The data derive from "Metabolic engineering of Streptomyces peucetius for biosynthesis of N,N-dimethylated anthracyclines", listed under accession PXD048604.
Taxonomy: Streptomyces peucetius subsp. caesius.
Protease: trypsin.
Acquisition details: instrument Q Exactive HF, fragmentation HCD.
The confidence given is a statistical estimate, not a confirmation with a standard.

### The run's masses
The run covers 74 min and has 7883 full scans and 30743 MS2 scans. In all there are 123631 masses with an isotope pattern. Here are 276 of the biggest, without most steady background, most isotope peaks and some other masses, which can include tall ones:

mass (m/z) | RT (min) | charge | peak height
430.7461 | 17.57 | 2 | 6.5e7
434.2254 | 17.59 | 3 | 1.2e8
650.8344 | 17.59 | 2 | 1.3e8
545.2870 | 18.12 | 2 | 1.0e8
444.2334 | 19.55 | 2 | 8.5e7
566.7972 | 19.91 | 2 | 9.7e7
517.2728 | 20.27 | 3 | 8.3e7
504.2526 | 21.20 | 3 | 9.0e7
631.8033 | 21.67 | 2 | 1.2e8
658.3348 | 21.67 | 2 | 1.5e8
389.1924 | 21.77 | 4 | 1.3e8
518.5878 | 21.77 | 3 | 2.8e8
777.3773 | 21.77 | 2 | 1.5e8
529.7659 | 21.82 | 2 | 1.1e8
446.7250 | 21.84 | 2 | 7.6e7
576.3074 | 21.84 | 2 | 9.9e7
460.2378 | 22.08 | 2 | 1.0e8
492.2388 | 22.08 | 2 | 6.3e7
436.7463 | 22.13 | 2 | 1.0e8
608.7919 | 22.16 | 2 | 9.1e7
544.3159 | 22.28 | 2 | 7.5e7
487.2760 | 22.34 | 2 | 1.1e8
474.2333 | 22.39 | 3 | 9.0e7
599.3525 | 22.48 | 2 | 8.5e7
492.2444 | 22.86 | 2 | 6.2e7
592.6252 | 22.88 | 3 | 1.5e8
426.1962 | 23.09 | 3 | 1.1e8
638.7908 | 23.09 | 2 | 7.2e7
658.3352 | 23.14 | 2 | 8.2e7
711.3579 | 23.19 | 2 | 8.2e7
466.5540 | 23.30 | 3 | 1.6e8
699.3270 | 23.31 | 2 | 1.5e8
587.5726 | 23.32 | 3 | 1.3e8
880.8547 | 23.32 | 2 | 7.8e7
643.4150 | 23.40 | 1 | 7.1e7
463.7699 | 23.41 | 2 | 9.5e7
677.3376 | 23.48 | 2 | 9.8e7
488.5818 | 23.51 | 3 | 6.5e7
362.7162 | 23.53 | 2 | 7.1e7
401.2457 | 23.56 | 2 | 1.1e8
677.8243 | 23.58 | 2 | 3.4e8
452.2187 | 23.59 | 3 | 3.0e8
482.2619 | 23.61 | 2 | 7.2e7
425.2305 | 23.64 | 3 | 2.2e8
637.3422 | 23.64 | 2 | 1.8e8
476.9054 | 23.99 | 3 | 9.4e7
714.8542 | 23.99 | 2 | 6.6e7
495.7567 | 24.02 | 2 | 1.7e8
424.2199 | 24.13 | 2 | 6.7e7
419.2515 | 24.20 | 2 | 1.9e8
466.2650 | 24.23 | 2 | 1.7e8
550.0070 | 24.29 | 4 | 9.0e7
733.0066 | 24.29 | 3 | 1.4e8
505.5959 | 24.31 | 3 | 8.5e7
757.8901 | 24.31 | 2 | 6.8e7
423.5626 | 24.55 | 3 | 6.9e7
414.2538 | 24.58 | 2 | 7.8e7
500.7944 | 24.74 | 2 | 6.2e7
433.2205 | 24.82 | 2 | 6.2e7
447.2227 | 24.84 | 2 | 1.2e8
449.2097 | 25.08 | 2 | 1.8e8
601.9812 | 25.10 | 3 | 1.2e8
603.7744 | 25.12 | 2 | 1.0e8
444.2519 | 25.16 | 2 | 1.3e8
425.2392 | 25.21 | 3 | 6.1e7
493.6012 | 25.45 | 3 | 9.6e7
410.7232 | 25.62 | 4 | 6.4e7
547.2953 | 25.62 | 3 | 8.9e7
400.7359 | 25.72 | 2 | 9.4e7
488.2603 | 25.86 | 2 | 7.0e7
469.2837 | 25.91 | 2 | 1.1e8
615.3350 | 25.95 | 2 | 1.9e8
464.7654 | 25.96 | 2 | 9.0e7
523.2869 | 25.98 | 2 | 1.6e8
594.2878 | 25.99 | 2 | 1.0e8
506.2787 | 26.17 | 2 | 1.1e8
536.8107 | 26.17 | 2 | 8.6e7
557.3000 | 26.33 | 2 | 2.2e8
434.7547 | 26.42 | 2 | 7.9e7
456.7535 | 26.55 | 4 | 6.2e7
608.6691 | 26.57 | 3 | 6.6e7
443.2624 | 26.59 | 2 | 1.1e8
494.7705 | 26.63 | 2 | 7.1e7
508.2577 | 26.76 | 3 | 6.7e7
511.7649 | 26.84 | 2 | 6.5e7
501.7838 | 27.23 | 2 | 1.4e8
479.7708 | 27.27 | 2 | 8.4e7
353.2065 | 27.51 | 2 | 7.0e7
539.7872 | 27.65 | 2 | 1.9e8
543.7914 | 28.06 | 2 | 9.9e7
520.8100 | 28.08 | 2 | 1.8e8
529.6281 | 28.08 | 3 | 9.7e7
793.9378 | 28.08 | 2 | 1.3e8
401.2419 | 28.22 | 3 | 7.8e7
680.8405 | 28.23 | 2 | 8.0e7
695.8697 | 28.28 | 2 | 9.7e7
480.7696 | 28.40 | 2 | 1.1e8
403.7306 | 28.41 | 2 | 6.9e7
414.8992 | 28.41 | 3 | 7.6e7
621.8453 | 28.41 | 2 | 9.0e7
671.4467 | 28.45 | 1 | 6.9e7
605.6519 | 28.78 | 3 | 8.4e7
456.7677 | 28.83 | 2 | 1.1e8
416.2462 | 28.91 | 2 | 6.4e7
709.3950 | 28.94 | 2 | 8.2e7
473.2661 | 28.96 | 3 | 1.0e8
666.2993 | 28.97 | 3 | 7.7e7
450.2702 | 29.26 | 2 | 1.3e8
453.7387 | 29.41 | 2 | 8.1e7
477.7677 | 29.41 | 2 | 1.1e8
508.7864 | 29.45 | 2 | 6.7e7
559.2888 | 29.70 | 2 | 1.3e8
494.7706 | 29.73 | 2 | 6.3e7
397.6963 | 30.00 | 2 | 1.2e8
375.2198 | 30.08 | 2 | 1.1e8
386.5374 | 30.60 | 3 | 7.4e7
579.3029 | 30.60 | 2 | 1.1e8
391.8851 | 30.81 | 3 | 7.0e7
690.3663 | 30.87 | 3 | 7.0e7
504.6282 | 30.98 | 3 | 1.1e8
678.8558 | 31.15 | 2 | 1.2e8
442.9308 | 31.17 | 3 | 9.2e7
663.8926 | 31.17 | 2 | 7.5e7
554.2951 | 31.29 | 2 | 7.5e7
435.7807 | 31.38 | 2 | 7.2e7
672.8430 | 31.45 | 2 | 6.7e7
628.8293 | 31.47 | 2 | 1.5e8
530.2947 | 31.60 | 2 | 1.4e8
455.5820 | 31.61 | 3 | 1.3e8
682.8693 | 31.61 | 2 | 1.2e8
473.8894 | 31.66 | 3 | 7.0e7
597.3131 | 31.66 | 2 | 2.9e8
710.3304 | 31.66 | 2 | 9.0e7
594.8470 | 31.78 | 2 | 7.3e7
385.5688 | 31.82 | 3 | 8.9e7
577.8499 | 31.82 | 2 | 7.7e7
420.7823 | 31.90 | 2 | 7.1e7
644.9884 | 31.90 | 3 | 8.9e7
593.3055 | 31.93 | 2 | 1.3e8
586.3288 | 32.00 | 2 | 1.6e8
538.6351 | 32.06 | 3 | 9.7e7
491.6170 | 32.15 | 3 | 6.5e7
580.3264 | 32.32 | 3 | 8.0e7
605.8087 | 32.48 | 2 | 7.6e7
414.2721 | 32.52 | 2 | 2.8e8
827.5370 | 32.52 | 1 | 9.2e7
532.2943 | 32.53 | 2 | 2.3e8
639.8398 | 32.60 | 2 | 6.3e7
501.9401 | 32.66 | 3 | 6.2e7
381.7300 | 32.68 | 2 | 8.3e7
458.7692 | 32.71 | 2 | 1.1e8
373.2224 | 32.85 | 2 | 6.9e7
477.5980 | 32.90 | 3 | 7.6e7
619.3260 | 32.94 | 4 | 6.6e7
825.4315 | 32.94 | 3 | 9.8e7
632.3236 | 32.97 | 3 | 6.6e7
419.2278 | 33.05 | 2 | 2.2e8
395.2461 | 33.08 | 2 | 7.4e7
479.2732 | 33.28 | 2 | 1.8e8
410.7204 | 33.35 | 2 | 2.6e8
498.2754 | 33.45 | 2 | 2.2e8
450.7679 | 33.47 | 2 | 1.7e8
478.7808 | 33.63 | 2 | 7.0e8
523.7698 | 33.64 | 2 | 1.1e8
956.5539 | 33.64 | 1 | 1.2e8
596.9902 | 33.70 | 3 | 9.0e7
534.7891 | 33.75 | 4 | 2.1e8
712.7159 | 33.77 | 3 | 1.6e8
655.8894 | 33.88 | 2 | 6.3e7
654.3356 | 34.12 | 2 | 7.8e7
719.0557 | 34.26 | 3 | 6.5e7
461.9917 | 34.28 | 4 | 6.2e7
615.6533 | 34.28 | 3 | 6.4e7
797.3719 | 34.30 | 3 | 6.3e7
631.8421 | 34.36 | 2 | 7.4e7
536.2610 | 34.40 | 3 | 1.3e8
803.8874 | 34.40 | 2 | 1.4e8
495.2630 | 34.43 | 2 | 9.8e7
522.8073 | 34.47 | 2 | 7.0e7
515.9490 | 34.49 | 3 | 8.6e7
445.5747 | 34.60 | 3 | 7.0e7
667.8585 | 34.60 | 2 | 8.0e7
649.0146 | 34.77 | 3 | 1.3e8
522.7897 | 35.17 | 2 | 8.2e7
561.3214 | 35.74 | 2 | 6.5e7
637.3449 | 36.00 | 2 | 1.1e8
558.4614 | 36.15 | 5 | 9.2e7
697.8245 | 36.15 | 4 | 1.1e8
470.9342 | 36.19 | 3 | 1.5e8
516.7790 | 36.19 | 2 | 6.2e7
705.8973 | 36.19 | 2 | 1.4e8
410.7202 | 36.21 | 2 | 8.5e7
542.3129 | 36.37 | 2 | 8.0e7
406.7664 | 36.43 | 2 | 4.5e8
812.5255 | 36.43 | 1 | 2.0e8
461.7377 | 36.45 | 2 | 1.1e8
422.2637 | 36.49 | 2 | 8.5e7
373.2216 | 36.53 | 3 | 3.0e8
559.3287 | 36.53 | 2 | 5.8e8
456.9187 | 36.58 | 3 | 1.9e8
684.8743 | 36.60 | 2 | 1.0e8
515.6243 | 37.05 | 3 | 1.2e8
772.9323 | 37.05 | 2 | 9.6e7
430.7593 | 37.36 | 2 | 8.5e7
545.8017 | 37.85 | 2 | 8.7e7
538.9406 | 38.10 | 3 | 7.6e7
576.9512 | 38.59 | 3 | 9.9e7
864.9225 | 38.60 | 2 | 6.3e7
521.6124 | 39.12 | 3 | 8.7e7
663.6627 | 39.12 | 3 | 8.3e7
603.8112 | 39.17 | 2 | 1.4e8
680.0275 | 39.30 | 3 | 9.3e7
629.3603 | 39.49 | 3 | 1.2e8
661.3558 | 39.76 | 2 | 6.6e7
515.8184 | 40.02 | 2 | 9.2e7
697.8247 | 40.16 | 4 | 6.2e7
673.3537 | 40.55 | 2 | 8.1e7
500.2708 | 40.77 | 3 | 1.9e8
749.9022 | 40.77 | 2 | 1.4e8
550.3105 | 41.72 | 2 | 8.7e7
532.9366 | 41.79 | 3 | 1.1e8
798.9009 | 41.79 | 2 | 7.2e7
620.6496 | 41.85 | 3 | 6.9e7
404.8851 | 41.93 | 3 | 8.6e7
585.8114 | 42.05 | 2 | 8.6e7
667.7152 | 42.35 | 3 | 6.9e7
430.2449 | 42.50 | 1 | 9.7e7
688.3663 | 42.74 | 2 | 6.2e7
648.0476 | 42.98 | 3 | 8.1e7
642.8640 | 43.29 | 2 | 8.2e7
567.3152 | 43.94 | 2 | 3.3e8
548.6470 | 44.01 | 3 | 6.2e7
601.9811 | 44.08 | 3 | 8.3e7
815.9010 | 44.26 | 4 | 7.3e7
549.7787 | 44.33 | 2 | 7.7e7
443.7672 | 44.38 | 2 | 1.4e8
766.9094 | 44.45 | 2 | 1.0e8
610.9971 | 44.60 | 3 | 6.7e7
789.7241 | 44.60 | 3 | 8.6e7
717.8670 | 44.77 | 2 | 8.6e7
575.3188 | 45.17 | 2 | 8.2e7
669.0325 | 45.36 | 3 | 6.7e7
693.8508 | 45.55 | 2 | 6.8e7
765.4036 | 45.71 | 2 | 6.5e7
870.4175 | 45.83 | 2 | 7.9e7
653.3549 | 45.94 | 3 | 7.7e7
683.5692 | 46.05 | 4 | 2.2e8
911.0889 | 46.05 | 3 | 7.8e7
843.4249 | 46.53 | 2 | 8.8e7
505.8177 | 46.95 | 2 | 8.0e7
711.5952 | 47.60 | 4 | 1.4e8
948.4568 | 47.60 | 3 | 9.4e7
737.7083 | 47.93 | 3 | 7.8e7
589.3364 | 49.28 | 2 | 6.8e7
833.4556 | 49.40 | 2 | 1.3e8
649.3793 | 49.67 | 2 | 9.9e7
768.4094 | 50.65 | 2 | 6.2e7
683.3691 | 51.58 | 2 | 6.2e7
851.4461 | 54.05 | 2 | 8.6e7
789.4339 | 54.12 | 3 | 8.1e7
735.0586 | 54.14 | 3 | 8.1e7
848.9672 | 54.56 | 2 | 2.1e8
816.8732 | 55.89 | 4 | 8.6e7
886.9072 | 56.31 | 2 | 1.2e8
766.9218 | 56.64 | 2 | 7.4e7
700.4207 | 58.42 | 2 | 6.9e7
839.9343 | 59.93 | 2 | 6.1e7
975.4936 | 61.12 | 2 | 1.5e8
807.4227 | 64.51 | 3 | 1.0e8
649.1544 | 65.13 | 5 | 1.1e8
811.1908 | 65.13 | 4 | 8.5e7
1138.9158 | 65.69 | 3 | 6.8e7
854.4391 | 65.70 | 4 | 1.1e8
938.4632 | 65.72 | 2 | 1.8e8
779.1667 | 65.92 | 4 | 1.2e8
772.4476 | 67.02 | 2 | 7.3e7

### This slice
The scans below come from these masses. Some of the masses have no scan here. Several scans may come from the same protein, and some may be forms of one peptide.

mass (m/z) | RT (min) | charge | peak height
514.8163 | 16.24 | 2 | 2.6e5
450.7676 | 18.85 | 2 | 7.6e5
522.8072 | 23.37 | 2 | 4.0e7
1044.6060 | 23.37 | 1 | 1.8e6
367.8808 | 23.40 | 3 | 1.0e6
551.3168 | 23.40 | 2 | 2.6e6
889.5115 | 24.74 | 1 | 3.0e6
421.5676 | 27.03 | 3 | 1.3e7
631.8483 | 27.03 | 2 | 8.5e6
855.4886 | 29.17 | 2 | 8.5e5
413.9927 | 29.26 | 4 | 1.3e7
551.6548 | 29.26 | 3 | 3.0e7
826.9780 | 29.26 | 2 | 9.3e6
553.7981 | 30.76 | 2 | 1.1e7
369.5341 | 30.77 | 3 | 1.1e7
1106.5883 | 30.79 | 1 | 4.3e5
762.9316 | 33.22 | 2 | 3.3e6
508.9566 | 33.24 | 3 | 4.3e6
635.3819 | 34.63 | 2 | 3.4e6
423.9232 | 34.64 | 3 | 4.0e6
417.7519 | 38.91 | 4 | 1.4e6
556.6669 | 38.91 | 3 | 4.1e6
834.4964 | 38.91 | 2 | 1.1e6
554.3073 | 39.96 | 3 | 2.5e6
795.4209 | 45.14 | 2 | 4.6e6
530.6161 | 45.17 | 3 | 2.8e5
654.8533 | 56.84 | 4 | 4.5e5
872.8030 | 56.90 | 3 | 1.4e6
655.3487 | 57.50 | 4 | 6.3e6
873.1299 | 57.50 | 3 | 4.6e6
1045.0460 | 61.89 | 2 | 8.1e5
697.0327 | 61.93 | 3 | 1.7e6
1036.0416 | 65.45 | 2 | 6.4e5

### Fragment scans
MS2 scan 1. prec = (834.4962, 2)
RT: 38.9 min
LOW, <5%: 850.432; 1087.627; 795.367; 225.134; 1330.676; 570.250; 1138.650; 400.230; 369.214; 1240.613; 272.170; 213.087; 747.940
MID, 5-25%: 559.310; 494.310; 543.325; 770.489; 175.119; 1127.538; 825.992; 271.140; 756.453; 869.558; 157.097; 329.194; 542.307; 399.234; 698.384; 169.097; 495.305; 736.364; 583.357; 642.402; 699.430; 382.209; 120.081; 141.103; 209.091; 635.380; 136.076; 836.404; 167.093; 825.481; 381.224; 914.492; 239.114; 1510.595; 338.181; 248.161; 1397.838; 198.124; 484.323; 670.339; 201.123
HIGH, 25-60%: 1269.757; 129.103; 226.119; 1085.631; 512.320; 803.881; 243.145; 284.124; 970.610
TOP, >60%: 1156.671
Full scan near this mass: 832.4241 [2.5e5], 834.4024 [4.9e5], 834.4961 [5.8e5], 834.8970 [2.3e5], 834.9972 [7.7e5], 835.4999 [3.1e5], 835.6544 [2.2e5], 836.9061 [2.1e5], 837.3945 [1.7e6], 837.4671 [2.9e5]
Putative IDs:
1. GVNKLADTVKVTIGPR (secure, 99%)
Fragment matches:
129.103	a2
157.097	b2
175.119	y1
201.123	internal TV
243.145	a3
271.140	b3
272.170	y2
329.194	y3
369.214	internal TIGP
381.224	b4-18
382.209	b4-17
399.234	b4
484.323	a5
494.310	b5-18
512.320	b5
543.325	y5
583.357	b6
635.380	y12^2+
698.384	b7
699.430	y13^2+
747.940	y14-17^2+
756.453	y14^2+
770.489	y7
825.481	precursor-18^2+
869.558	y8
970.610	y9
1085.631	y10
1138.650	y11-18
1156.671	y11
1269.757	y12
1397.838	y13

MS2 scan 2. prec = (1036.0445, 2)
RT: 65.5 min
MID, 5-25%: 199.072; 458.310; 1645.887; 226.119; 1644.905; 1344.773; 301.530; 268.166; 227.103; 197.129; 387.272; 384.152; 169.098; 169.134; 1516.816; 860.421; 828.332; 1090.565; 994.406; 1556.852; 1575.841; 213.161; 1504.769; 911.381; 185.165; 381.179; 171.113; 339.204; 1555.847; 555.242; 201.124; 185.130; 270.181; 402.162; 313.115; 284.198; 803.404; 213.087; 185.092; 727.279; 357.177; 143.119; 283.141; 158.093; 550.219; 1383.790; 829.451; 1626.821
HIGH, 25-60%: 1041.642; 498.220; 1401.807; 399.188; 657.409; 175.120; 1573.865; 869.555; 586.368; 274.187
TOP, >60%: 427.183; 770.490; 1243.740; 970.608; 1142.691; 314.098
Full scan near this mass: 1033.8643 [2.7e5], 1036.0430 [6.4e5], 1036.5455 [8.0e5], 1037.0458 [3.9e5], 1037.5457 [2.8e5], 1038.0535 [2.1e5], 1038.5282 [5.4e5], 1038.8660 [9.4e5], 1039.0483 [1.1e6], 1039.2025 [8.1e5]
Putative IDs:
1. TN[-17.0265]DIAGDGTTTATVLAQALVR (favoured, 75%)
Fragment matches:
158.093	y1-17
175.120	y1
185.130	internal IA
185.165	internal VL-28
199.072	b2
201.124	internal TV
213.161	internal VL
274.187	y2
284.198	internal VLA
314.098	b3
357.177	internal DIAG
387.272	y3
399.188	a4
427.183	b4
458.310	y4
498.220	b5
555.242	b6
586.368	y5
657.409	y6
770.490	y7
828.332	b9
869.555	y8
911.381	b10-18
970.608	y9
1041.642	y10
1142.691	y11
1243.740	y12
1344.773	y13
1383.790	y14-18
1401.807	y14
1555.847	y16-18
1556.852	y16-18 13C
1573.865	y16
1644.905	y17

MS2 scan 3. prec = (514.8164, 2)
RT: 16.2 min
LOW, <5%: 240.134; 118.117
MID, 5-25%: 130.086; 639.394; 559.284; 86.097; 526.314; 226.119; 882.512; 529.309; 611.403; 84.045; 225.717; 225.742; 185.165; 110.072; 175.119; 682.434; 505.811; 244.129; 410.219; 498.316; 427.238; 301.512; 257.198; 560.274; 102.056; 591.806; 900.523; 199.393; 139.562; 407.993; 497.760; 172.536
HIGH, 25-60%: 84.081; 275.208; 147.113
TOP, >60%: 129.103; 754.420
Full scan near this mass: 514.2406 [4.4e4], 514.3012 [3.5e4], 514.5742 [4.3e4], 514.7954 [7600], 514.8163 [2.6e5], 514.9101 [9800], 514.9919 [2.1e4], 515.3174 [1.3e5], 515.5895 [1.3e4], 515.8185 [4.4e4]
Putative IDs:
1. GRNVVIDKK (secure, 99%)
Fragment matches:
84.081	imm. K-17
86.097	imm. L/I
129.103	y1-18
130.086	y1-17
147.113	y1
244.129	internal DK
257.198	y2-18
275.208	y2
410.219	b4-17
427.238	b4
498.316	a5
505.811	precursor-18^2+
526.314	b5
611.403	a6
639.394	b6
754.420	b7
882.512	b8

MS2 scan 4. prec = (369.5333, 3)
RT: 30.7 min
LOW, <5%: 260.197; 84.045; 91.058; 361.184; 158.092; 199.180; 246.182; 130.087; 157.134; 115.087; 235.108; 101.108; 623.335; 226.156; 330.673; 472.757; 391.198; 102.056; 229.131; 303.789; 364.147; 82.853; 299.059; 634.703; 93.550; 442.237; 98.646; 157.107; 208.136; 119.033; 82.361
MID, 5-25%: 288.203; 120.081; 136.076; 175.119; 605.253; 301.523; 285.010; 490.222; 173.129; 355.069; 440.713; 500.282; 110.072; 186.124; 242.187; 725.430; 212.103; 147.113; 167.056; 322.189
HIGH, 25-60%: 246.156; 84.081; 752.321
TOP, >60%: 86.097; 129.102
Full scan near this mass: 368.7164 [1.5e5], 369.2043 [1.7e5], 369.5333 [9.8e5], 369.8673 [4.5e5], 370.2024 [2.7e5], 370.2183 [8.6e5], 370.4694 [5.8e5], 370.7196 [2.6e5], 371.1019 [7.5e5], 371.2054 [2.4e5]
Putative IDs:
1. ILKFDEDAR (secure, 99%)
Fragment matches:
84.045	imm. E-18
84.081	imm. K-17
86.097	imm. L/I
101.108	imm. K
102.056	imm. E
120.081	imm. F
157.107	y1-18
158.092	y1-17
175.119	y1
199.180	a2
229.131	y2-17
242.187	internal LK
246.156	y2
361.184	y3
391.198	internal KFD
440.713	y7^2+
490.222	y4
605.253	y5
752.321	y6

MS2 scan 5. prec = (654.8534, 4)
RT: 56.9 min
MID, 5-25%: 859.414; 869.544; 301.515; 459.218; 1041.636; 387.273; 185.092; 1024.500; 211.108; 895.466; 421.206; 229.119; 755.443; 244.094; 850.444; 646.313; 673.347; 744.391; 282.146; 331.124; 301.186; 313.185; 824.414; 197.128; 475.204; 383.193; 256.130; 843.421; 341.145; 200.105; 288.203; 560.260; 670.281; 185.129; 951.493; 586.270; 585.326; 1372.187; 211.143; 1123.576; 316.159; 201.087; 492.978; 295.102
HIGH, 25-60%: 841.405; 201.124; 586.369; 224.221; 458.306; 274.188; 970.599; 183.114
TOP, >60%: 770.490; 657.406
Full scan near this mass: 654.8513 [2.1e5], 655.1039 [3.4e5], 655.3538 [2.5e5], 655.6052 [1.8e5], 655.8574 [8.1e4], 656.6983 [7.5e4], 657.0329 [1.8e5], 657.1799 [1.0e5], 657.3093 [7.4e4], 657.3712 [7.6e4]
Putative IDs:
1. EVATKTNDIAGDGTTTATVLAQALVR (probable, 90%)
Fragment matches:
185.129	internal IA
200.105	internal AQ
201.124	a2
211.108	b2-18
229.119	b2
244.094	internal AGD
274.188	y2
282.146	b3-18
301.186	internal ATK
313.185	internal LAQ
331.124	internal TND
383.193	b4-18
387.273	y3
421.206	b8-18^2+
458.306	y4
459.218	internal KTND
586.369	y5
657.406	y6
744.391	b7
770.490	y7
841.405	b8-18
859.414	b8
970.599	y9
1041.636	y10

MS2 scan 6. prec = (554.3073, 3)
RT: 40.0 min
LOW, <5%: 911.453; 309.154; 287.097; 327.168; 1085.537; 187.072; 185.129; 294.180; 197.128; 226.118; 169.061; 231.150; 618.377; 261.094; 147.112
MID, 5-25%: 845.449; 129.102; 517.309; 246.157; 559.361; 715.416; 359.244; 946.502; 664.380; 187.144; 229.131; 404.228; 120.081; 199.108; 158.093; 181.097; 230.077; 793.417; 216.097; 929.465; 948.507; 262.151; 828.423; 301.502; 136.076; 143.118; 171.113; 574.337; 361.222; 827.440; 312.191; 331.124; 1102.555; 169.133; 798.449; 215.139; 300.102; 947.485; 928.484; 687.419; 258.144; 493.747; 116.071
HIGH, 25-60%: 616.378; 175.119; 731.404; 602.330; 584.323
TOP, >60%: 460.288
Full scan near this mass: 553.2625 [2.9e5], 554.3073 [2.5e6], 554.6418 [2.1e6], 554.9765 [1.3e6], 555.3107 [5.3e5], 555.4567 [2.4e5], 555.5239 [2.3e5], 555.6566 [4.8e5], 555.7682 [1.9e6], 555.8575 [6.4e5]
Putative IDs:
1. KFGAPTITNDGVTIAR (secure, 99%)
Fragment matches:
120.081	imm. F
158.093	y1-17
171.113	internal PT-28
175.119	y1
181.097	internal PT-18
185.129	internal IA
187.144	internal TI-28
197.128	internal TI-18
199.108	internal PT
215.139	internal TI
216.097	internal TN
226.118	internal GAP
229.131	y2-17
230.077	internal ND
246.157	y2
258.144	internal GVT
287.097	internal NDG
294.180	internal PTI-18
312.191	internal PTI
327.168	internal GAPT
331.124	internal TND
359.244	y3
404.228	b4
460.288	y4
559.361	y5
574.337	a6
584.323	b6-18
602.330	b6
616.378	y6
687.419	a7
715.416	b7
731.404	y7
798.449	b8-18
827.440	y8-18
828.423	y8-17
845.449	y8
928.484	y9-18
929.465	y9-17
946.502	y9
1085.537	b11-17
1102.555	b11

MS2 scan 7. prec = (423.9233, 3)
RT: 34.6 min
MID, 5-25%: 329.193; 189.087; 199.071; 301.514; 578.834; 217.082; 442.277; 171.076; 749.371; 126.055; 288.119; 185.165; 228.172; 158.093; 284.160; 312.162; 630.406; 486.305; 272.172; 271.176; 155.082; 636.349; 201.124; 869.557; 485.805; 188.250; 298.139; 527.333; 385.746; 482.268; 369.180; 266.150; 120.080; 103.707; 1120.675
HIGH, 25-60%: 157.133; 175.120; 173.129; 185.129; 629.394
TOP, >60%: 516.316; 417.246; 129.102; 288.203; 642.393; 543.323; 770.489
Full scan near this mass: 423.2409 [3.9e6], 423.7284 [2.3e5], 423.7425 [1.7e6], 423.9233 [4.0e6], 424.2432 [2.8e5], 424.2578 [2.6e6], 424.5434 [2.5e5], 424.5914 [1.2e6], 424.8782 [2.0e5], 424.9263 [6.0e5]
Compared with scan 1, this peptide measures about 398.23 Da lighter. Shared peaks include that scan's y1, y2, y3, y5, y7 and y8. Shifted by that mass: that scan's b6 to 185.129 (b2 here).
Putative IDs:
1. LADTVKVTIGPR (secure, 99%)
Fragment matches:
157.133	a2
158.093	y1-17
175.120	y1
185.129	b2
272.172	y2
288.119	internal ADT
312.162	y3-17
329.193	y3
385.746	y7^2+
442.277	y4
482.268	b5-18
485.805	y9^2+
486.305	y9^2+ 13C
543.323	y5
578.834	y11^2+
642.393	y6
770.489	y7
869.557	y8

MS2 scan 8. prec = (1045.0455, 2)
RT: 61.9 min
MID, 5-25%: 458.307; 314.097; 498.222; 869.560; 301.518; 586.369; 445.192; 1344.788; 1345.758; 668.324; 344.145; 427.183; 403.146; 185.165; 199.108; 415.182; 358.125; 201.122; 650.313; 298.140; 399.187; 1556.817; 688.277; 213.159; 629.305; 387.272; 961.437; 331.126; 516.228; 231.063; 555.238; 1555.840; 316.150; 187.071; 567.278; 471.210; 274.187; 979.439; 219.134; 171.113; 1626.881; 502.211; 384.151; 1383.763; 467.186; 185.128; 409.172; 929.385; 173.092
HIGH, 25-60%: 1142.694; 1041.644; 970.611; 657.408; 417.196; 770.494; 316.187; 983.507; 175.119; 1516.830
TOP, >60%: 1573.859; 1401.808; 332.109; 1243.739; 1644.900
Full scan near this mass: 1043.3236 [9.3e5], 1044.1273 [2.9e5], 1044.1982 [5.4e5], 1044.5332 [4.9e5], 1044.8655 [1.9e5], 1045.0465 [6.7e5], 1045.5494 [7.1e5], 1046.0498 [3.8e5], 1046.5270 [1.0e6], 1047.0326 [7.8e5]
Relative to scan 5, the neutral mass is about 527.31 Da lighter. The peaks in common include that scan's y2, y3, y4, y5, y6, y7, y9 and y10. Moved by the same mass: that scan's b8 to 332.109 (b3 here).
Putative IDs:
1. TN[+0.9840]DIAGDGTTTATVLAQALVR (secure, 98%)
Fragment matches:
173.092	internal TA
175.119	y1
185.128	internal IA
185.165	internal VL-28
201.122	internal TV
213.159	internal VL
231.063	internal N[+0.9840]D
274.187	y2
314.097	b3-18
331.126	internal GDGT
332.109	b3
344.145	internal N[+0.9840]DI
387.272	y3
415.182	internal N[+0.9840]DIA
417.196	a4
427.183	b4-18
445.192	b4
458.307	y4
498.222	b5-18
516.228	b5
555.238	b6-18
586.369	y5
657.408	y6
688.277	b7
770.494	y7
869.560	y8
929.385	b10-18
970.611	y9
1041.644	y10
1142.694	y11
1243.739	y12
1344.788	y13
1401.808	y14
1516.830	y15
1555.840	y16-18
1556.817	y16-17
1573.859	y16
1626.881	y17-18
1644.900	y17

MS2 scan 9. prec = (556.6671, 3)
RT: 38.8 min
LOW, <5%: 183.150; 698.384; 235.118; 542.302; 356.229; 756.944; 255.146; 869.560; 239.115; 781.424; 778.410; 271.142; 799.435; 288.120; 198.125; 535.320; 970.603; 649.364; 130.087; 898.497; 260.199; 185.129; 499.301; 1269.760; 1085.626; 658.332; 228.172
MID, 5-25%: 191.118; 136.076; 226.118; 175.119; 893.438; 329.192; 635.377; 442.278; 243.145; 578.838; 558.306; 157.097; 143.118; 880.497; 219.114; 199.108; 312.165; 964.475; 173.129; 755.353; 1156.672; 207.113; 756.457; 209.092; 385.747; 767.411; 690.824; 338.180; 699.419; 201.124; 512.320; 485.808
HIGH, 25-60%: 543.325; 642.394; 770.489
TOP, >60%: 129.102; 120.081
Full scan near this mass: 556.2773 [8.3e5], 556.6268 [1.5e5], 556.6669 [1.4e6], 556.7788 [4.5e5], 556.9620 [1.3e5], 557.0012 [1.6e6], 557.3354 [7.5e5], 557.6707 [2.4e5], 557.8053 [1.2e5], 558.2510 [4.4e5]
Same neutral mass as scan 1, in a different charge state and at about the same time. Recurring here: scan 1's y8, y9, y10, y11, y12, y12^2+, y13^2+ and y14^2+.
Putative IDs:
1. GVNKLADTVKVTIGPR (secure, 99%)
Fragment matches:
129.102	a2
157.097	b2
173.129	internal TV-28
175.119	y1
185.129	internal LA
191.118	b4-18^2+
201.124	internal TV
228.172	internal VK
243.145	a3
255.146	y2-17
271.142	b3
288.120	internal ADT
312.165	y3-17
329.192	y3
356.229	internal NKL
385.747	y7^2+
442.278	y4
485.808	y9^2+
512.320	b5
543.325	y5
578.838	y11^2+
635.377	y12^2+
642.394	y6
698.384	b7
699.419	y13^2+
756.457	y14^2+
770.489	y7
781.424	b8-18
799.435	b8
869.560	y8
880.497	b9-18
898.497	b9
970.603	y9
1085.626	y10
1156.672	y11
1269.760	y12
Probably mixed in: FADENFQLK (2+, m/z 556.28): b2 219.114, y2 260.199, y4 535.320, y5 649.364, y6 778.410, y7 893.438, y8 964.475

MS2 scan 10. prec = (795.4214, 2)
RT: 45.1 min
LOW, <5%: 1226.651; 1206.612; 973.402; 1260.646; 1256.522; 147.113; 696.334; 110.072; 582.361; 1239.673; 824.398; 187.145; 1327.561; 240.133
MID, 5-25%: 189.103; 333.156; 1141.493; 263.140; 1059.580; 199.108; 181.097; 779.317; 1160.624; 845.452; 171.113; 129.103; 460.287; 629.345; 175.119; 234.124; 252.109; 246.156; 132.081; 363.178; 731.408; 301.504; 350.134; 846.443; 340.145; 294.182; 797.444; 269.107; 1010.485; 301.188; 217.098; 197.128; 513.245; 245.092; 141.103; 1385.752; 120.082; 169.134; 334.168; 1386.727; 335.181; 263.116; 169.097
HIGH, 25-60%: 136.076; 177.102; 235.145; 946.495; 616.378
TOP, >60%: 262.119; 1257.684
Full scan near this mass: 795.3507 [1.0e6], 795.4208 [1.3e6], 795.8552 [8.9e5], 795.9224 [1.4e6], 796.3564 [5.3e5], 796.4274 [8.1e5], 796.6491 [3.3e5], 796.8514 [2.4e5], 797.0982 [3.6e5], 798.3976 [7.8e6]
Against scan 6, the neutral mass is about 71.07 Da lighter. Recurring here: scan 6's y1, y2, y4, y6, y7, y8 and y9. Moved by the same mass: scan 6's b4 to 333.156 (b3 here).
Putative IDs:
1. [+57.0215]-FGAPTITNDGVTIAR (probable, 85%)
Fragment matches:
120.082	imm. F
141.103	internal AP-28
169.097	internal AP
171.113	internal PT-28
175.119	y1
177.102	a1
181.097	internal PT-18
199.108	internal PT
234.124	a2
246.156	y2
262.119	b2
333.156	b3
460.287	y4
513.245	b5-18
616.378	y6
629.345	y12^2+
731.408	y7
845.452	y8
946.495	y9
1059.580	y10
1160.624	y11
1239.673	y12-18
1257.684	y12
1385.752	y14

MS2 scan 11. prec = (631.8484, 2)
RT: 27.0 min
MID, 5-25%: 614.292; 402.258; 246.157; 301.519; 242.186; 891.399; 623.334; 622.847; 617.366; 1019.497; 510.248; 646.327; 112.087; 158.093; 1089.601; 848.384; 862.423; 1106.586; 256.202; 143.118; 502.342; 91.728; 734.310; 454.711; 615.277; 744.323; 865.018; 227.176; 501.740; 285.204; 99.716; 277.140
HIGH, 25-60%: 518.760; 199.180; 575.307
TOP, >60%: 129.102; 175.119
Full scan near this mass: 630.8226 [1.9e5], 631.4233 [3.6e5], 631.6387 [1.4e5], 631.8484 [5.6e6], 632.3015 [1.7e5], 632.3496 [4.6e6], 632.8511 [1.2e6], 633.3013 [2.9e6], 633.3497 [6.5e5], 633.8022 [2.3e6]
Compared with scan 4, this peptide measures about 156.10 Da heavier. The peaks in common include that scan's y1. Shifted by that mass, divided by the ion's charge: scan 4's y2 to 402.258 (y3 here), y4 to 646.327 (y5 here), y7^2+ to 518.760 (y8^2+ here).
Putative IDs:
1. ILKFDEDARR (secure, 99%)
Fragment matches:
112.087	imm. R-17
158.093	y1-17
175.119	y1
199.180	a2
227.176	b2
242.186	internal LK
402.258	y3
454.711	y7^2+
502.342	b4
510.248	y8-17^2+
518.760	y8^2+
575.307	y9^2+
617.366	b5
622.847	precursor-18^2+
623.334	precursor-17^2+
646.327	y5
744.323	y6-17
891.399	y7-17
1019.497	y8-17

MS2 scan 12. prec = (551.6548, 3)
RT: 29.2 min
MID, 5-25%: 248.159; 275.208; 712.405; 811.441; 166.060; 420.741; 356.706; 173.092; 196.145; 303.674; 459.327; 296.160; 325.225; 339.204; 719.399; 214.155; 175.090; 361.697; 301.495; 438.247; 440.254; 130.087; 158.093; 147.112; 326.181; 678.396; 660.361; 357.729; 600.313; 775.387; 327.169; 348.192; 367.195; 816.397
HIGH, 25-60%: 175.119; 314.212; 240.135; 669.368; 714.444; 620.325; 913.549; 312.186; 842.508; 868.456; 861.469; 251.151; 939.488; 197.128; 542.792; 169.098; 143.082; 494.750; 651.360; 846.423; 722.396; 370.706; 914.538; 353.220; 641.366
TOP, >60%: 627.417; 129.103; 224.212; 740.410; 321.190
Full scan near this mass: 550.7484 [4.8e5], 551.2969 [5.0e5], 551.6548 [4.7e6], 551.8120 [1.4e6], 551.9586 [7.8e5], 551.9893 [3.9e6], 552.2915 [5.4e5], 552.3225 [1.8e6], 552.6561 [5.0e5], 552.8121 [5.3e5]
Putative IDs:
1. EGLRNVAAGASPAALKK (secure, 99%)
Fragment matches:
129.103	y1-18
130.087	y1-17
147.112	y1
240.135	internal PAA
275.208	y2
314.212	y6^2+
326.181	b6-18^2+
353.220	internal PAAL
357.729	y7^2+
361.697	b7-18^2+
370.706	b7^2+
438.247	b4-18
459.327	y4
627.417	y6
651.360	b6-18
669.368	b6
712.405	a7
714.444	y7
722.396	b7-18
740.410	b7
811.441	b8
842.508	y9
868.456	b9
913.549	y10

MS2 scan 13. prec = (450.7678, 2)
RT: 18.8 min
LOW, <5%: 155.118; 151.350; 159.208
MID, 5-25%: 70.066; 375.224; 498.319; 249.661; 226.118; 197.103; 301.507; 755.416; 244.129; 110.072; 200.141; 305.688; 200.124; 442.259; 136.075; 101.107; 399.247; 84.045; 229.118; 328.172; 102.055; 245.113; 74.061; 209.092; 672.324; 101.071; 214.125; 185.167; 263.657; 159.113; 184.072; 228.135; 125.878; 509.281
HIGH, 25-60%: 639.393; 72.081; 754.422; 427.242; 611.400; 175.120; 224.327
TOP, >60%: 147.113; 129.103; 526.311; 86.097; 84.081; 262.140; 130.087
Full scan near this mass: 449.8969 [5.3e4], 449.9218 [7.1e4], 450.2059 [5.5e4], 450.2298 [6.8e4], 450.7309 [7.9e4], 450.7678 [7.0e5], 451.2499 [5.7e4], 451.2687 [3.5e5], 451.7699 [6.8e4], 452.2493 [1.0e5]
Relative to scan 3, this peptide measures about 128.10 Da lighter. The peaks in common include that scan's b4, b5, b6, b7 and y1.
Putative IDs:
1. GRNVVIDK (secure, 99%)
Fragment matches:
72.081	imm. V
84.081	imm. K-17
86.097	imm. L/I
101.107	imm. K
129.103	y1-18
130.087	y1-17
147.113	y1
197.103	b2-17
214.125	b4^2+
229.118	internal ID
244.129	y2-18
245.113	y2-17
262.140	y2
263.657	b5^2+
328.172	b3
375.224	y3
399.247	a4
427.242	b4
442.259	precursor-17^2+
509.281	b5-17
526.311	b5
611.400	a6
639.393	b6
754.422	b7

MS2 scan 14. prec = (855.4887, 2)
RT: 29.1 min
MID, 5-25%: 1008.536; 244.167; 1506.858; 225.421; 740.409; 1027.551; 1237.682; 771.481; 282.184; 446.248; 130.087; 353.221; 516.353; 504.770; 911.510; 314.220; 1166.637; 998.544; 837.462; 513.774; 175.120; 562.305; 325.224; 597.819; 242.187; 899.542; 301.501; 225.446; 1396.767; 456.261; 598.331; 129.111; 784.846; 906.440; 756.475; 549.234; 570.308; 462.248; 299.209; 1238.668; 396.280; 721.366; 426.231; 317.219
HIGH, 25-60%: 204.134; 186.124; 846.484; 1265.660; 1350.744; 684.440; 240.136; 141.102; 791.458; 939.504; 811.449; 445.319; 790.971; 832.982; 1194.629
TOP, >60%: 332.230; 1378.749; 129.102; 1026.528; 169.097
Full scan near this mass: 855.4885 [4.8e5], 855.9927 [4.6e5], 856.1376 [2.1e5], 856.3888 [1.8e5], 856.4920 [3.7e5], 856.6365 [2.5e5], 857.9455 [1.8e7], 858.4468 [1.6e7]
Compared with scan 12, this peptide measures about 57.02 Da heavier. Shared peaks include that scan's b7 and b8. Shifted by that mass: that scan's y1 to 204.134, y2 to 332.230, y4 to 516.353, y6 to 684.440, y7 to 771.481.
Putative IDs:
1. EGLRNVAAGASPAALKK[+57.0215] (uncertain, 50%)
2. EGLRNVAAGASPAALK[+57.0215]K (outside chance, 20%)
Fragment matches, assuming the first:
141.102	internal PA-28
169.097	internal PA
186.124	y1-18
204.134	y1
240.136	internal PAA
242.187	internal LK
314.220	y2-18
332.230	y2
353.221	internal PAAL
426.231	b9-17^2+
445.319	y3
456.261	b4
504.770	b11-18^2+
513.774	b11^2+
516.353	y4
562.305	b12^2+
570.308	b5
597.819	b13^2+
684.440	y6
740.409	b7
771.481	y7
790.971	y16^2+
811.449	b8
846.484	precursor-18^2+
899.542	y9
911.510	a10
939.504	b10
998.544	a11
1008.536	b11-18
1026.528	b11
1166.637	a13
1194.629	b13
1237.682	y13-17
1265.660	b14
1378.749	b15
1506.858	b16

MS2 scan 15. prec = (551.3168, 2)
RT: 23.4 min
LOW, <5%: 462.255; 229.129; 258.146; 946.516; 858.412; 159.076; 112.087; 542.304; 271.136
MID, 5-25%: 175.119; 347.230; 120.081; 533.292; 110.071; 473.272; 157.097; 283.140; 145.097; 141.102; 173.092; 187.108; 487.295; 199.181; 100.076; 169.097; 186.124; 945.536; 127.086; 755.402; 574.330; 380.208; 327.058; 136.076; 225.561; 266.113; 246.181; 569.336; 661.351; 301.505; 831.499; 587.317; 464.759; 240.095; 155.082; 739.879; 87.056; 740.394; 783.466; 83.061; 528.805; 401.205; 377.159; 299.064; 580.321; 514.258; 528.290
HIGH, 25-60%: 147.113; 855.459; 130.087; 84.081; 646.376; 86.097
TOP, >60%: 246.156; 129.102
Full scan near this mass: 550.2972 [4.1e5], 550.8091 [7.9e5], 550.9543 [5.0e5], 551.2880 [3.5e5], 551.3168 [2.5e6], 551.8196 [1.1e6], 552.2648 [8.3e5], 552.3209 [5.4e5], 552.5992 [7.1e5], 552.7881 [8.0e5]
Against scan 1, this peptide measures about 566.36 Da lighter. The peaks in common include that scan's b2 and b3. Shifted by that mass, divided by the ion's charge: scan 1's y14^2+ to 473.272 (y8^2+ here).
Putative IDs:
1. GVNK[+57.0215]LADTVK (probable, 90%)
Fragment matches:
84.081	imm. K-17
86.097	imm. L/I
87.056	imm. N
129.102	a2
130.087	y1-17
147.113	y1
157.097	b2
246.181	y2
258.146	y5-18^2+
271.136	b3
347.230	y3
401.205	internal LADT
462.255	y4
464.759	y8-17^2+
473.272	y8^2+
533.292	y5
542.304	precursor-18^2+
569.336	b5
646.376	y6
755.402	b7
831.499	y7
945.536	y8

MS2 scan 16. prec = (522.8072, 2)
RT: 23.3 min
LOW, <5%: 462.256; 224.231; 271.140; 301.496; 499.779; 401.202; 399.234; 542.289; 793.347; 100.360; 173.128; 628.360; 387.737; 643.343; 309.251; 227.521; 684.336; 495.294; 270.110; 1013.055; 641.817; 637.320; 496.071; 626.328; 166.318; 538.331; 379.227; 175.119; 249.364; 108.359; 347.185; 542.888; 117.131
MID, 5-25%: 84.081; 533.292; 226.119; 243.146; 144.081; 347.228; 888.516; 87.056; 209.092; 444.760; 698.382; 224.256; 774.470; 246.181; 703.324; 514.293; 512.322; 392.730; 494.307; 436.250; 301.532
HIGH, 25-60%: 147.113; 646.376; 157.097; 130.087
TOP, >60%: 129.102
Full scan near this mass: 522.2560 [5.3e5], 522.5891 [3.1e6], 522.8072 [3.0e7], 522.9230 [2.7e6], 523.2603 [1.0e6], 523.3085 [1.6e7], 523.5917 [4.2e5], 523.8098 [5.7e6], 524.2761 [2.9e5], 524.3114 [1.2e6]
Compared with scan 15, the neutral mass is about 57.02 Da lighter. The peaks in common include that scan's b2, b3, y1, y2, y3, y4, y5 and y6. Shifted by that mass, divided by the ion's charge: that scan's b5 to 512.322, b7 to 698.382, y7 to 774.470, y8 to 888.516, y8^2+ to 444.760.
Putative IDs:
1. GVNKLADTVK (secure, 99%)
Fragment matches:
84.081	imm. K-17
87.056	imm. N
129.102	a2
130.087	y1-17
147.113	y1
157.097	b2
243.146	a3
246.181	y2
271.140	b3
347.228	y3
379.227	y7-17^2+
387.737	y7^2+
399.234	b4
401.202	internal LADT
436.250	y8-17^2+
444.760	y8^2+
462.256	y4
494.307	b5-18
495.294	b5-17
512.322	b5
514.293	precursor-17^2+
533.292	y5
628.360	y6-18
646.376	y6
698.382	b7
774.470	y7
888.516	y8

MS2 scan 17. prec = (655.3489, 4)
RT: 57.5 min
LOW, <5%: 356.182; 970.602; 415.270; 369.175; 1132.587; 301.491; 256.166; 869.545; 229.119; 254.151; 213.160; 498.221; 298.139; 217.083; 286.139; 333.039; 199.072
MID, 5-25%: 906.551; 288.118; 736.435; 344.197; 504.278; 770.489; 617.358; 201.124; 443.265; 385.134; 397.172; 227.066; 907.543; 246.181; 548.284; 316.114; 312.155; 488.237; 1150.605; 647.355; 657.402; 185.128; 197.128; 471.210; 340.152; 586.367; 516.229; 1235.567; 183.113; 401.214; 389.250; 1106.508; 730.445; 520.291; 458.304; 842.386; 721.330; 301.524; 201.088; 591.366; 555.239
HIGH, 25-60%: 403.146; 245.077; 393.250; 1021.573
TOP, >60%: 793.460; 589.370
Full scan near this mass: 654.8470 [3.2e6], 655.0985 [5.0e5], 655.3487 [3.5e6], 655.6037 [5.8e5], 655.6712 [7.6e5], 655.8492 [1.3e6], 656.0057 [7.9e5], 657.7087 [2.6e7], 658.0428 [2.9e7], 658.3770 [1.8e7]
Putative IDs:
1. EVATKTN[+0.9840]DIAGDGTTTATVLAQALVR via the M+1 peak (probable, 90%)
Fragment matches:
201.124	a2
229.119	b2
458.304	y4
586.367	y5
657.402	y6
770.489	y7
842.386	b8-18
869.545	y8
970.602	y9
1150.605	y23-18^2+

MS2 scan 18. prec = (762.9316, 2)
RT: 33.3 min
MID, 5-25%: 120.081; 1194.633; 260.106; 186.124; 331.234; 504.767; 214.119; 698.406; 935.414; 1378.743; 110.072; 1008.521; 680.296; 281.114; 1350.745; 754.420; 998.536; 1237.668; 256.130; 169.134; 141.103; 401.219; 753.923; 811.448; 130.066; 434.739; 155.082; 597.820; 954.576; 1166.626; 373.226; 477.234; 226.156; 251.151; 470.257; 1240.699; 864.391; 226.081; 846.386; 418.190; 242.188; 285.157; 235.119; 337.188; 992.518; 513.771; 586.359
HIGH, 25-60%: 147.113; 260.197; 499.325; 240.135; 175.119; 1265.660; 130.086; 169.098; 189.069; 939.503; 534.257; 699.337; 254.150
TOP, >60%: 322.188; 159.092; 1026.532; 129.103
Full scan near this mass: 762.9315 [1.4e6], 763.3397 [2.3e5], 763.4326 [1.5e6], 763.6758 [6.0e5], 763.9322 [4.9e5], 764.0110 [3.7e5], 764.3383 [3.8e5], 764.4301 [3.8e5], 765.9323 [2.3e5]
Compared with scan 12, this peptide measures about 128.09 Da lighter. Shared peaks include scan 12's b8 and y1. Shifted by that mass: that scan's y4 to 331.234 (y3 here), y6 to 499.325 (y5 here), y7 to 586.359 (y6 here).
Putative IDs:
1. EGLRNVAAGASPAALK (secure, 99%)
Fragment matches:
129.103	y1-18
130.086	y1-17
147.113	y1
240.135	internal PAA
242.188	y2-18
256.130	internal ASP
260.197	y2
285.157	internal NVA
331.234	y3
434.739	b9^2+
470.257	b10^2+
499.325	y5
504.767	b11-18^2+
513.771	b11^2+
586.359	y6
597.820	b13^2+
698.406	y15^2+
753.923	precursor-18^2+
754.420	precursor-17^2+
811.448	b8
939.503	b10
998.536	a11
1008.521	b11-18
1026.532	b11
1166.626	a13
1194.633	b13
1237.668	a14
1265.660	b14
1350.745	a15
1378.743	b15

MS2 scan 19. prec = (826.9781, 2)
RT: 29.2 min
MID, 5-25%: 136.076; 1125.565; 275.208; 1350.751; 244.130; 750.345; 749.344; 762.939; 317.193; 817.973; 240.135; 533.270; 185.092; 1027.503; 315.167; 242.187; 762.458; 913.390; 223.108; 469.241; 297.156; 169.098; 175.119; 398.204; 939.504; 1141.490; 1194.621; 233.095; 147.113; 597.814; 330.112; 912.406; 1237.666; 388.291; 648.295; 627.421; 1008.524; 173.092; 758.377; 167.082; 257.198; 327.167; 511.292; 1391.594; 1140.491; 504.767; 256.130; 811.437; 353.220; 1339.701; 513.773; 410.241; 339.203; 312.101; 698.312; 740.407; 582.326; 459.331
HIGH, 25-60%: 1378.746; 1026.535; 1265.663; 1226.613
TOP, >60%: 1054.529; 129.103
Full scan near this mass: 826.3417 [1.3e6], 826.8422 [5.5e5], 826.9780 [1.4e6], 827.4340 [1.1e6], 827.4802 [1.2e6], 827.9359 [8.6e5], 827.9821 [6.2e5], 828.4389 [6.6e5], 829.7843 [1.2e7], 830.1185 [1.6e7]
The same neutral mass as scan 12, at another charge and at about the same time. The peaks in common include scan 12's b7, b8, y1, y2, y4 and y6.
Putative IDs:
1. EGLRNVAAGASPAALKK (secure, 99%)
Fragment matches:
129.103	y1-18
147.113	y1
240.135	internal PAA
256.130	internal ASP
257.198	y2-18
275.208	y2
327.167	internal ASPA
353.220	internal PAAL
388.291	y3
459.331	y4
504.767	b11-18^2+
513.773	b11^2+
597.814	b13^2+
627.421	y6
740.407	b7
762.458	y16^2+
811.437	b8
817.973	precursor-18^2+
939.504	b10
1008.524	b11-18
1026.535	b11
1194.621	b13
1237.666	a14
1265.663	b14
1350.751	a15
1378.746	b15

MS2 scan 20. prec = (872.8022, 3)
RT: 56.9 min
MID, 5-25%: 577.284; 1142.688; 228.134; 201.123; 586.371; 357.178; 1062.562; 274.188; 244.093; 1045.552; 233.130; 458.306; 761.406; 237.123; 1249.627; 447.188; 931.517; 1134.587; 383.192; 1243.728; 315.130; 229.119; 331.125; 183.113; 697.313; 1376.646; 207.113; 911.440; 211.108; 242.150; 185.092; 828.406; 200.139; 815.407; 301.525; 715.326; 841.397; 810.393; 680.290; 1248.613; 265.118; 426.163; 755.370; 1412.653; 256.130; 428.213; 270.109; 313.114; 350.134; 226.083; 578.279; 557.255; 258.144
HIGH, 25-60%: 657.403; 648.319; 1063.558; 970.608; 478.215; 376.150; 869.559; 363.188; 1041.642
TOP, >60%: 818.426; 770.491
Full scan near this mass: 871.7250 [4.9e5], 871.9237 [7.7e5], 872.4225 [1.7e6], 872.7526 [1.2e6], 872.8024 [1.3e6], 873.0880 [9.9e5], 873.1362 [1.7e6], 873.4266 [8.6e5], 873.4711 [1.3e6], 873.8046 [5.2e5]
The same neutral mass as scan 5, at another charge and at about the same time. The peaks in common include that scan's b2, y2, y4, y5, y6, y7, y9 and y10.
Putative IDs:
1. EVATKTNDIAGDGTTTATVLAQALVR (probable, 90%)
Fragment matches:
201.123	a2
211.108	b2-18
229.119	b2
242.150	internal IAG
244.093	internal AGD
274.188	y2
313.114	internal TND-18
331.125	internal TND
383.192	b4-18
458.306	y4
586.371	y5
657.403	y6
770.491	y7
841.397	b8-18
869.559	y8
970.608	y9
1041.642	y10
1142.688	y11
1243.728	y12
Probably mixed in: INEAEGTITYFDSENIGIAVDSEK (3+, m/z 872.42): b2 228.134, b3 357.178, y3 363.188, b4 428.213, y4 478.215, b5 557.255, y5 577.284, y6 648.319, b7 715.326, y7 761.406, y8 818.426, b8 828.406, y9 931.517, y10 1045.552

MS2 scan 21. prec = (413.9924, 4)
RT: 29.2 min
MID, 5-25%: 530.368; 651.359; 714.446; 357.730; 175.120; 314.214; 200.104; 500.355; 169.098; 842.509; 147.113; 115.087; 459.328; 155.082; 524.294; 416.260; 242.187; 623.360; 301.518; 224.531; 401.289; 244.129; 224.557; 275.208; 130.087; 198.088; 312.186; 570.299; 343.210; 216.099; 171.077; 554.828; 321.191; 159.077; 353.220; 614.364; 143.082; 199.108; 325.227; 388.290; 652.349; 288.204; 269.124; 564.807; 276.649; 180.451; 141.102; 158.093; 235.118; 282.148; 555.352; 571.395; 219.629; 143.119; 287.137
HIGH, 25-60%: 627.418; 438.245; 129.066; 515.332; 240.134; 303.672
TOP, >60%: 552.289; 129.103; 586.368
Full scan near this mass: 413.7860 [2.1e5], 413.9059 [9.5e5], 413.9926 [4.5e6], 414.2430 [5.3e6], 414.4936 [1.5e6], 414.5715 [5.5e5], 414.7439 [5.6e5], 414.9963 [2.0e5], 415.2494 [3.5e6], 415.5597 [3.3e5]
Same neutral mass as scan 19, in a different charge state and at about the same time. Shared peaks include scan 19's y1, y2, y3, y4 and y6.
Putative IDs:
1. EGLRNVAAGASPAALKK (secure, 99%)
Fragment matches:
115.087	internal AA-28
129.066	internal AG
129.103	y1-18
130.087	y1-17
141.102	internal PA-28
143.082	internal AA
147.113	y1
159.077	a2
169.098	internal PA
198.088	internal GAS-18
200.104	internal AAG
216.099	internal GAS
219.629	b4-18^2+
240.134	internal PAA
242.187	internal LK
275.208	y2
276.649	b5-18^2+
282.148	b3-18
287.137	internal AGAS
314.214	y6^2+
353.220	internal PAAL
357.730	y7^2+
388.290	y3
438.245	b4-18
459.328	y4
530.368	y5
552.289	b5-18
570.299	b5
627.418	y6
651.359	b6-18
652.349	b6-17
714.446	y7
842.509	y9

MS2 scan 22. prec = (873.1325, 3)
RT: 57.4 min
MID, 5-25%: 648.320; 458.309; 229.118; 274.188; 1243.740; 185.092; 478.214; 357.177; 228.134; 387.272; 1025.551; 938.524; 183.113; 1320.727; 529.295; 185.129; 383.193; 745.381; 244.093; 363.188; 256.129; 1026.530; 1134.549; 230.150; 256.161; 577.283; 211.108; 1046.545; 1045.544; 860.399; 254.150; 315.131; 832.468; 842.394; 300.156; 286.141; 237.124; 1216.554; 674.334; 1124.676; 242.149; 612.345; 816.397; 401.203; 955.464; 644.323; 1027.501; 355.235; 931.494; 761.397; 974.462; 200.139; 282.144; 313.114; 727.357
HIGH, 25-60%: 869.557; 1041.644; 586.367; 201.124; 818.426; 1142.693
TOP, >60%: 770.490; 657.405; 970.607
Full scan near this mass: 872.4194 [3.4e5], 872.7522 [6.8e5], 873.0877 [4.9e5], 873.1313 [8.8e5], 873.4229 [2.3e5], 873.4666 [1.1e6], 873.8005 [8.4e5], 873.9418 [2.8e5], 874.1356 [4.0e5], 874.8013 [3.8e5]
Against scan 20, the neutral mass is about 0.99 Da heavier. Recurring here: that scan's y5, y6, y7, y8, y9, y10, y11 and y12.
Putative IDs:
1. EVATKTN[+0.9840]DIAGDGTTTATVLAQALVR (probable, 95%)
Fragment matches:
185.129	internal IA
201.124	a2
211.108	b2-18
229.118	b2
230.150	internal TK
242.149	internal IAG
244.093	internal AGD
274.188	y2
282.144	b3-18
300.156	b3
357.177	internal DIAG
383.193	b4-18
387.272	y3
401.203	b4
458.309	y4
529.295	b5
586.367	y5
657.405	y6
727.357	b7-18
770.490	y7
842.394	b8-18
860.399	b8
869.557	y8
970.607	y9
1027.501	b10-17
1041.644	y10
1124.676	y11-18
1142.693	y11
1243.740	y12

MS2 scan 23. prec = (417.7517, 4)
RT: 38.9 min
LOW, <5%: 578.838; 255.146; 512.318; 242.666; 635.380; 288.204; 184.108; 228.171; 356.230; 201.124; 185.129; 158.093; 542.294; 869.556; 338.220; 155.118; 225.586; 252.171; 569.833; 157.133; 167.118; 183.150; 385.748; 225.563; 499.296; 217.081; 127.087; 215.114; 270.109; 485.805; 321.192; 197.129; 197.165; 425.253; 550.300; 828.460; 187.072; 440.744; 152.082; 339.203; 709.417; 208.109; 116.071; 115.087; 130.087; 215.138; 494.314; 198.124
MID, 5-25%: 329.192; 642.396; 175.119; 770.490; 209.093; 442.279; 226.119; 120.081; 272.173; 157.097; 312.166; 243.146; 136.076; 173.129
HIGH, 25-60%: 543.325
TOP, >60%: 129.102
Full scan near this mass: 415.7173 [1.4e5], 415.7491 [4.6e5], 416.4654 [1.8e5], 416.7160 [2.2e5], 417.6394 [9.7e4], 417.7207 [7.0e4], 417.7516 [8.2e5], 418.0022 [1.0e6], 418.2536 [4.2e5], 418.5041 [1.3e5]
The same neutral mass as scan 1, in a different charge state and at about the same time. Recurring here: scan 1's b5, y1, y2, y3, y5, y7, y8 and y12^2+.
Putative IDs:
1. GVNKLADTVKVTIGPR (secure, 99%)
Fragment matches:
129.102	a2
157.097	b2
157.133	internal LA-28
158.093	y1-17
173.129	internal TV-28
175.119	y1
185.129	internal LA
187.072	internal AD
197.129	internal TI-18
201.124	internal TV
215.138	internal TI
217.081	internal DT
228.171	internal VK
243.146	a3
255.146	y2-17
272.173	y2
312.166	y3-17
329.192	y3
356.230	internal NKL
385.748	y7^2+
425.253	y4-17
440.744	b9-18^2+
442.279	y4
485.805	y9^2+
494.314	b5-18
512.318	b5
543.325	y5
569.833	y11-18^2+
578.838	y11^2+
635.380	y12^2+
642.396	y6
770.490	y7
869.556	y8

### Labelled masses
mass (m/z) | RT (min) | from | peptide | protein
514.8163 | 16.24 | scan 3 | GRNVVIDKK | groL
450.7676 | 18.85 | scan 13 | GRNVVIDK | groL
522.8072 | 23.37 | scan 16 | GVNKLADTVK | groL
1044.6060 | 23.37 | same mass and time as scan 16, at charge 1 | GVNKLADTVK | groL
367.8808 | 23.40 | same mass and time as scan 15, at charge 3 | GVNK[+57.0215]LADTVK | groL
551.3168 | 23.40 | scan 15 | GVNK[+57.0215]LADTVK | groL
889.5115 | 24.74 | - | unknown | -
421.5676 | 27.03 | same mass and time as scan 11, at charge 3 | ILKFDEDARR | groL
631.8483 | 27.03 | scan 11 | ILKFDEDARR | groL
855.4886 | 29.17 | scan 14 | EGLRNVAAGASPAALKK[+57.0215] (uncertain) | groL, if the peptide is right
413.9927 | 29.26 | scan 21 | EGLRNVAAGASPAALKK | groL
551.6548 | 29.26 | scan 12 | EGLRNVAAGASPAALKK | groL
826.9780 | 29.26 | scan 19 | EGLRNVAAGASPAALKK | groL
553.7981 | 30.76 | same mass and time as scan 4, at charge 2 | ILKFDEDAR | groL
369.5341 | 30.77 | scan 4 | ILKFDEDAR | groL
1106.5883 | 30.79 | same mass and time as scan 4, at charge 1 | ILKFDEDAR | groL
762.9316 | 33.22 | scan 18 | EGLRNVAAGASPAALK | groL
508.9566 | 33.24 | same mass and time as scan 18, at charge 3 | EGLRNVAAGASPAALK | groL
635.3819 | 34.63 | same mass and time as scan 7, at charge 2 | LADTVKVTIGPR | groL
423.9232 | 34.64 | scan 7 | LADTVKVTIGPR | groL
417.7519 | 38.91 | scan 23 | GVNKLADTVKVTIGPR | groL
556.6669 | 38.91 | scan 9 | GVNKLADTVKVTIGPR | groL
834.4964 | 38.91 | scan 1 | GVNKLADTVKVTIGPR | groL
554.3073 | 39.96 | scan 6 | KFGAPTITNDGVTIAR | groL
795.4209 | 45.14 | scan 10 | [+57.0215]-FGAPTITNDGVTIAR | groL
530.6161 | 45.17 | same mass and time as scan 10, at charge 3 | [+57.0215]-FGAPTITNDGVTIAR | groL
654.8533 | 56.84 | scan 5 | EVATKTNDIAGDGTTTATVLAQALVR | groL
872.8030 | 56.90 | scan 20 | EVATKTNDIAGDGTTTATVLAQALVR | groL
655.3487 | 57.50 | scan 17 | EVATKTN[+0.9840]DIAGDGTTTATVLAQALVR via the M+1 peak | groL
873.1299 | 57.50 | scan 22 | EVATKTN[+0.9840]DIAGDGTTTATVLAQALVR | groL
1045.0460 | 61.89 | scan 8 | TN[+0.9840]DIAGDGTTTATVLAQALVR | groL
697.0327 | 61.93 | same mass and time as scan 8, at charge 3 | TN[+0.9840]DIAGDGTTTATVLAQALVR | groL
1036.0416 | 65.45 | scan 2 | TN[-17.0265]DIAGDGTTTATVLAQALVR (uncertain) | groL, if the peptide is right

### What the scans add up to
- Scans 1, 3, 4, 5, 6, 7, 8, 9, 10, 11, 12, 13, 15, 16, 17, 18, 19, 20, 21, 22 and 23: 13 peptides of Chaperonin GroEL (groL, A0ABY6IDB0). These scans cover residues 4-13, 18-57 and 75-117 of its 542 residues. Scans 2 and 14 may belong here too.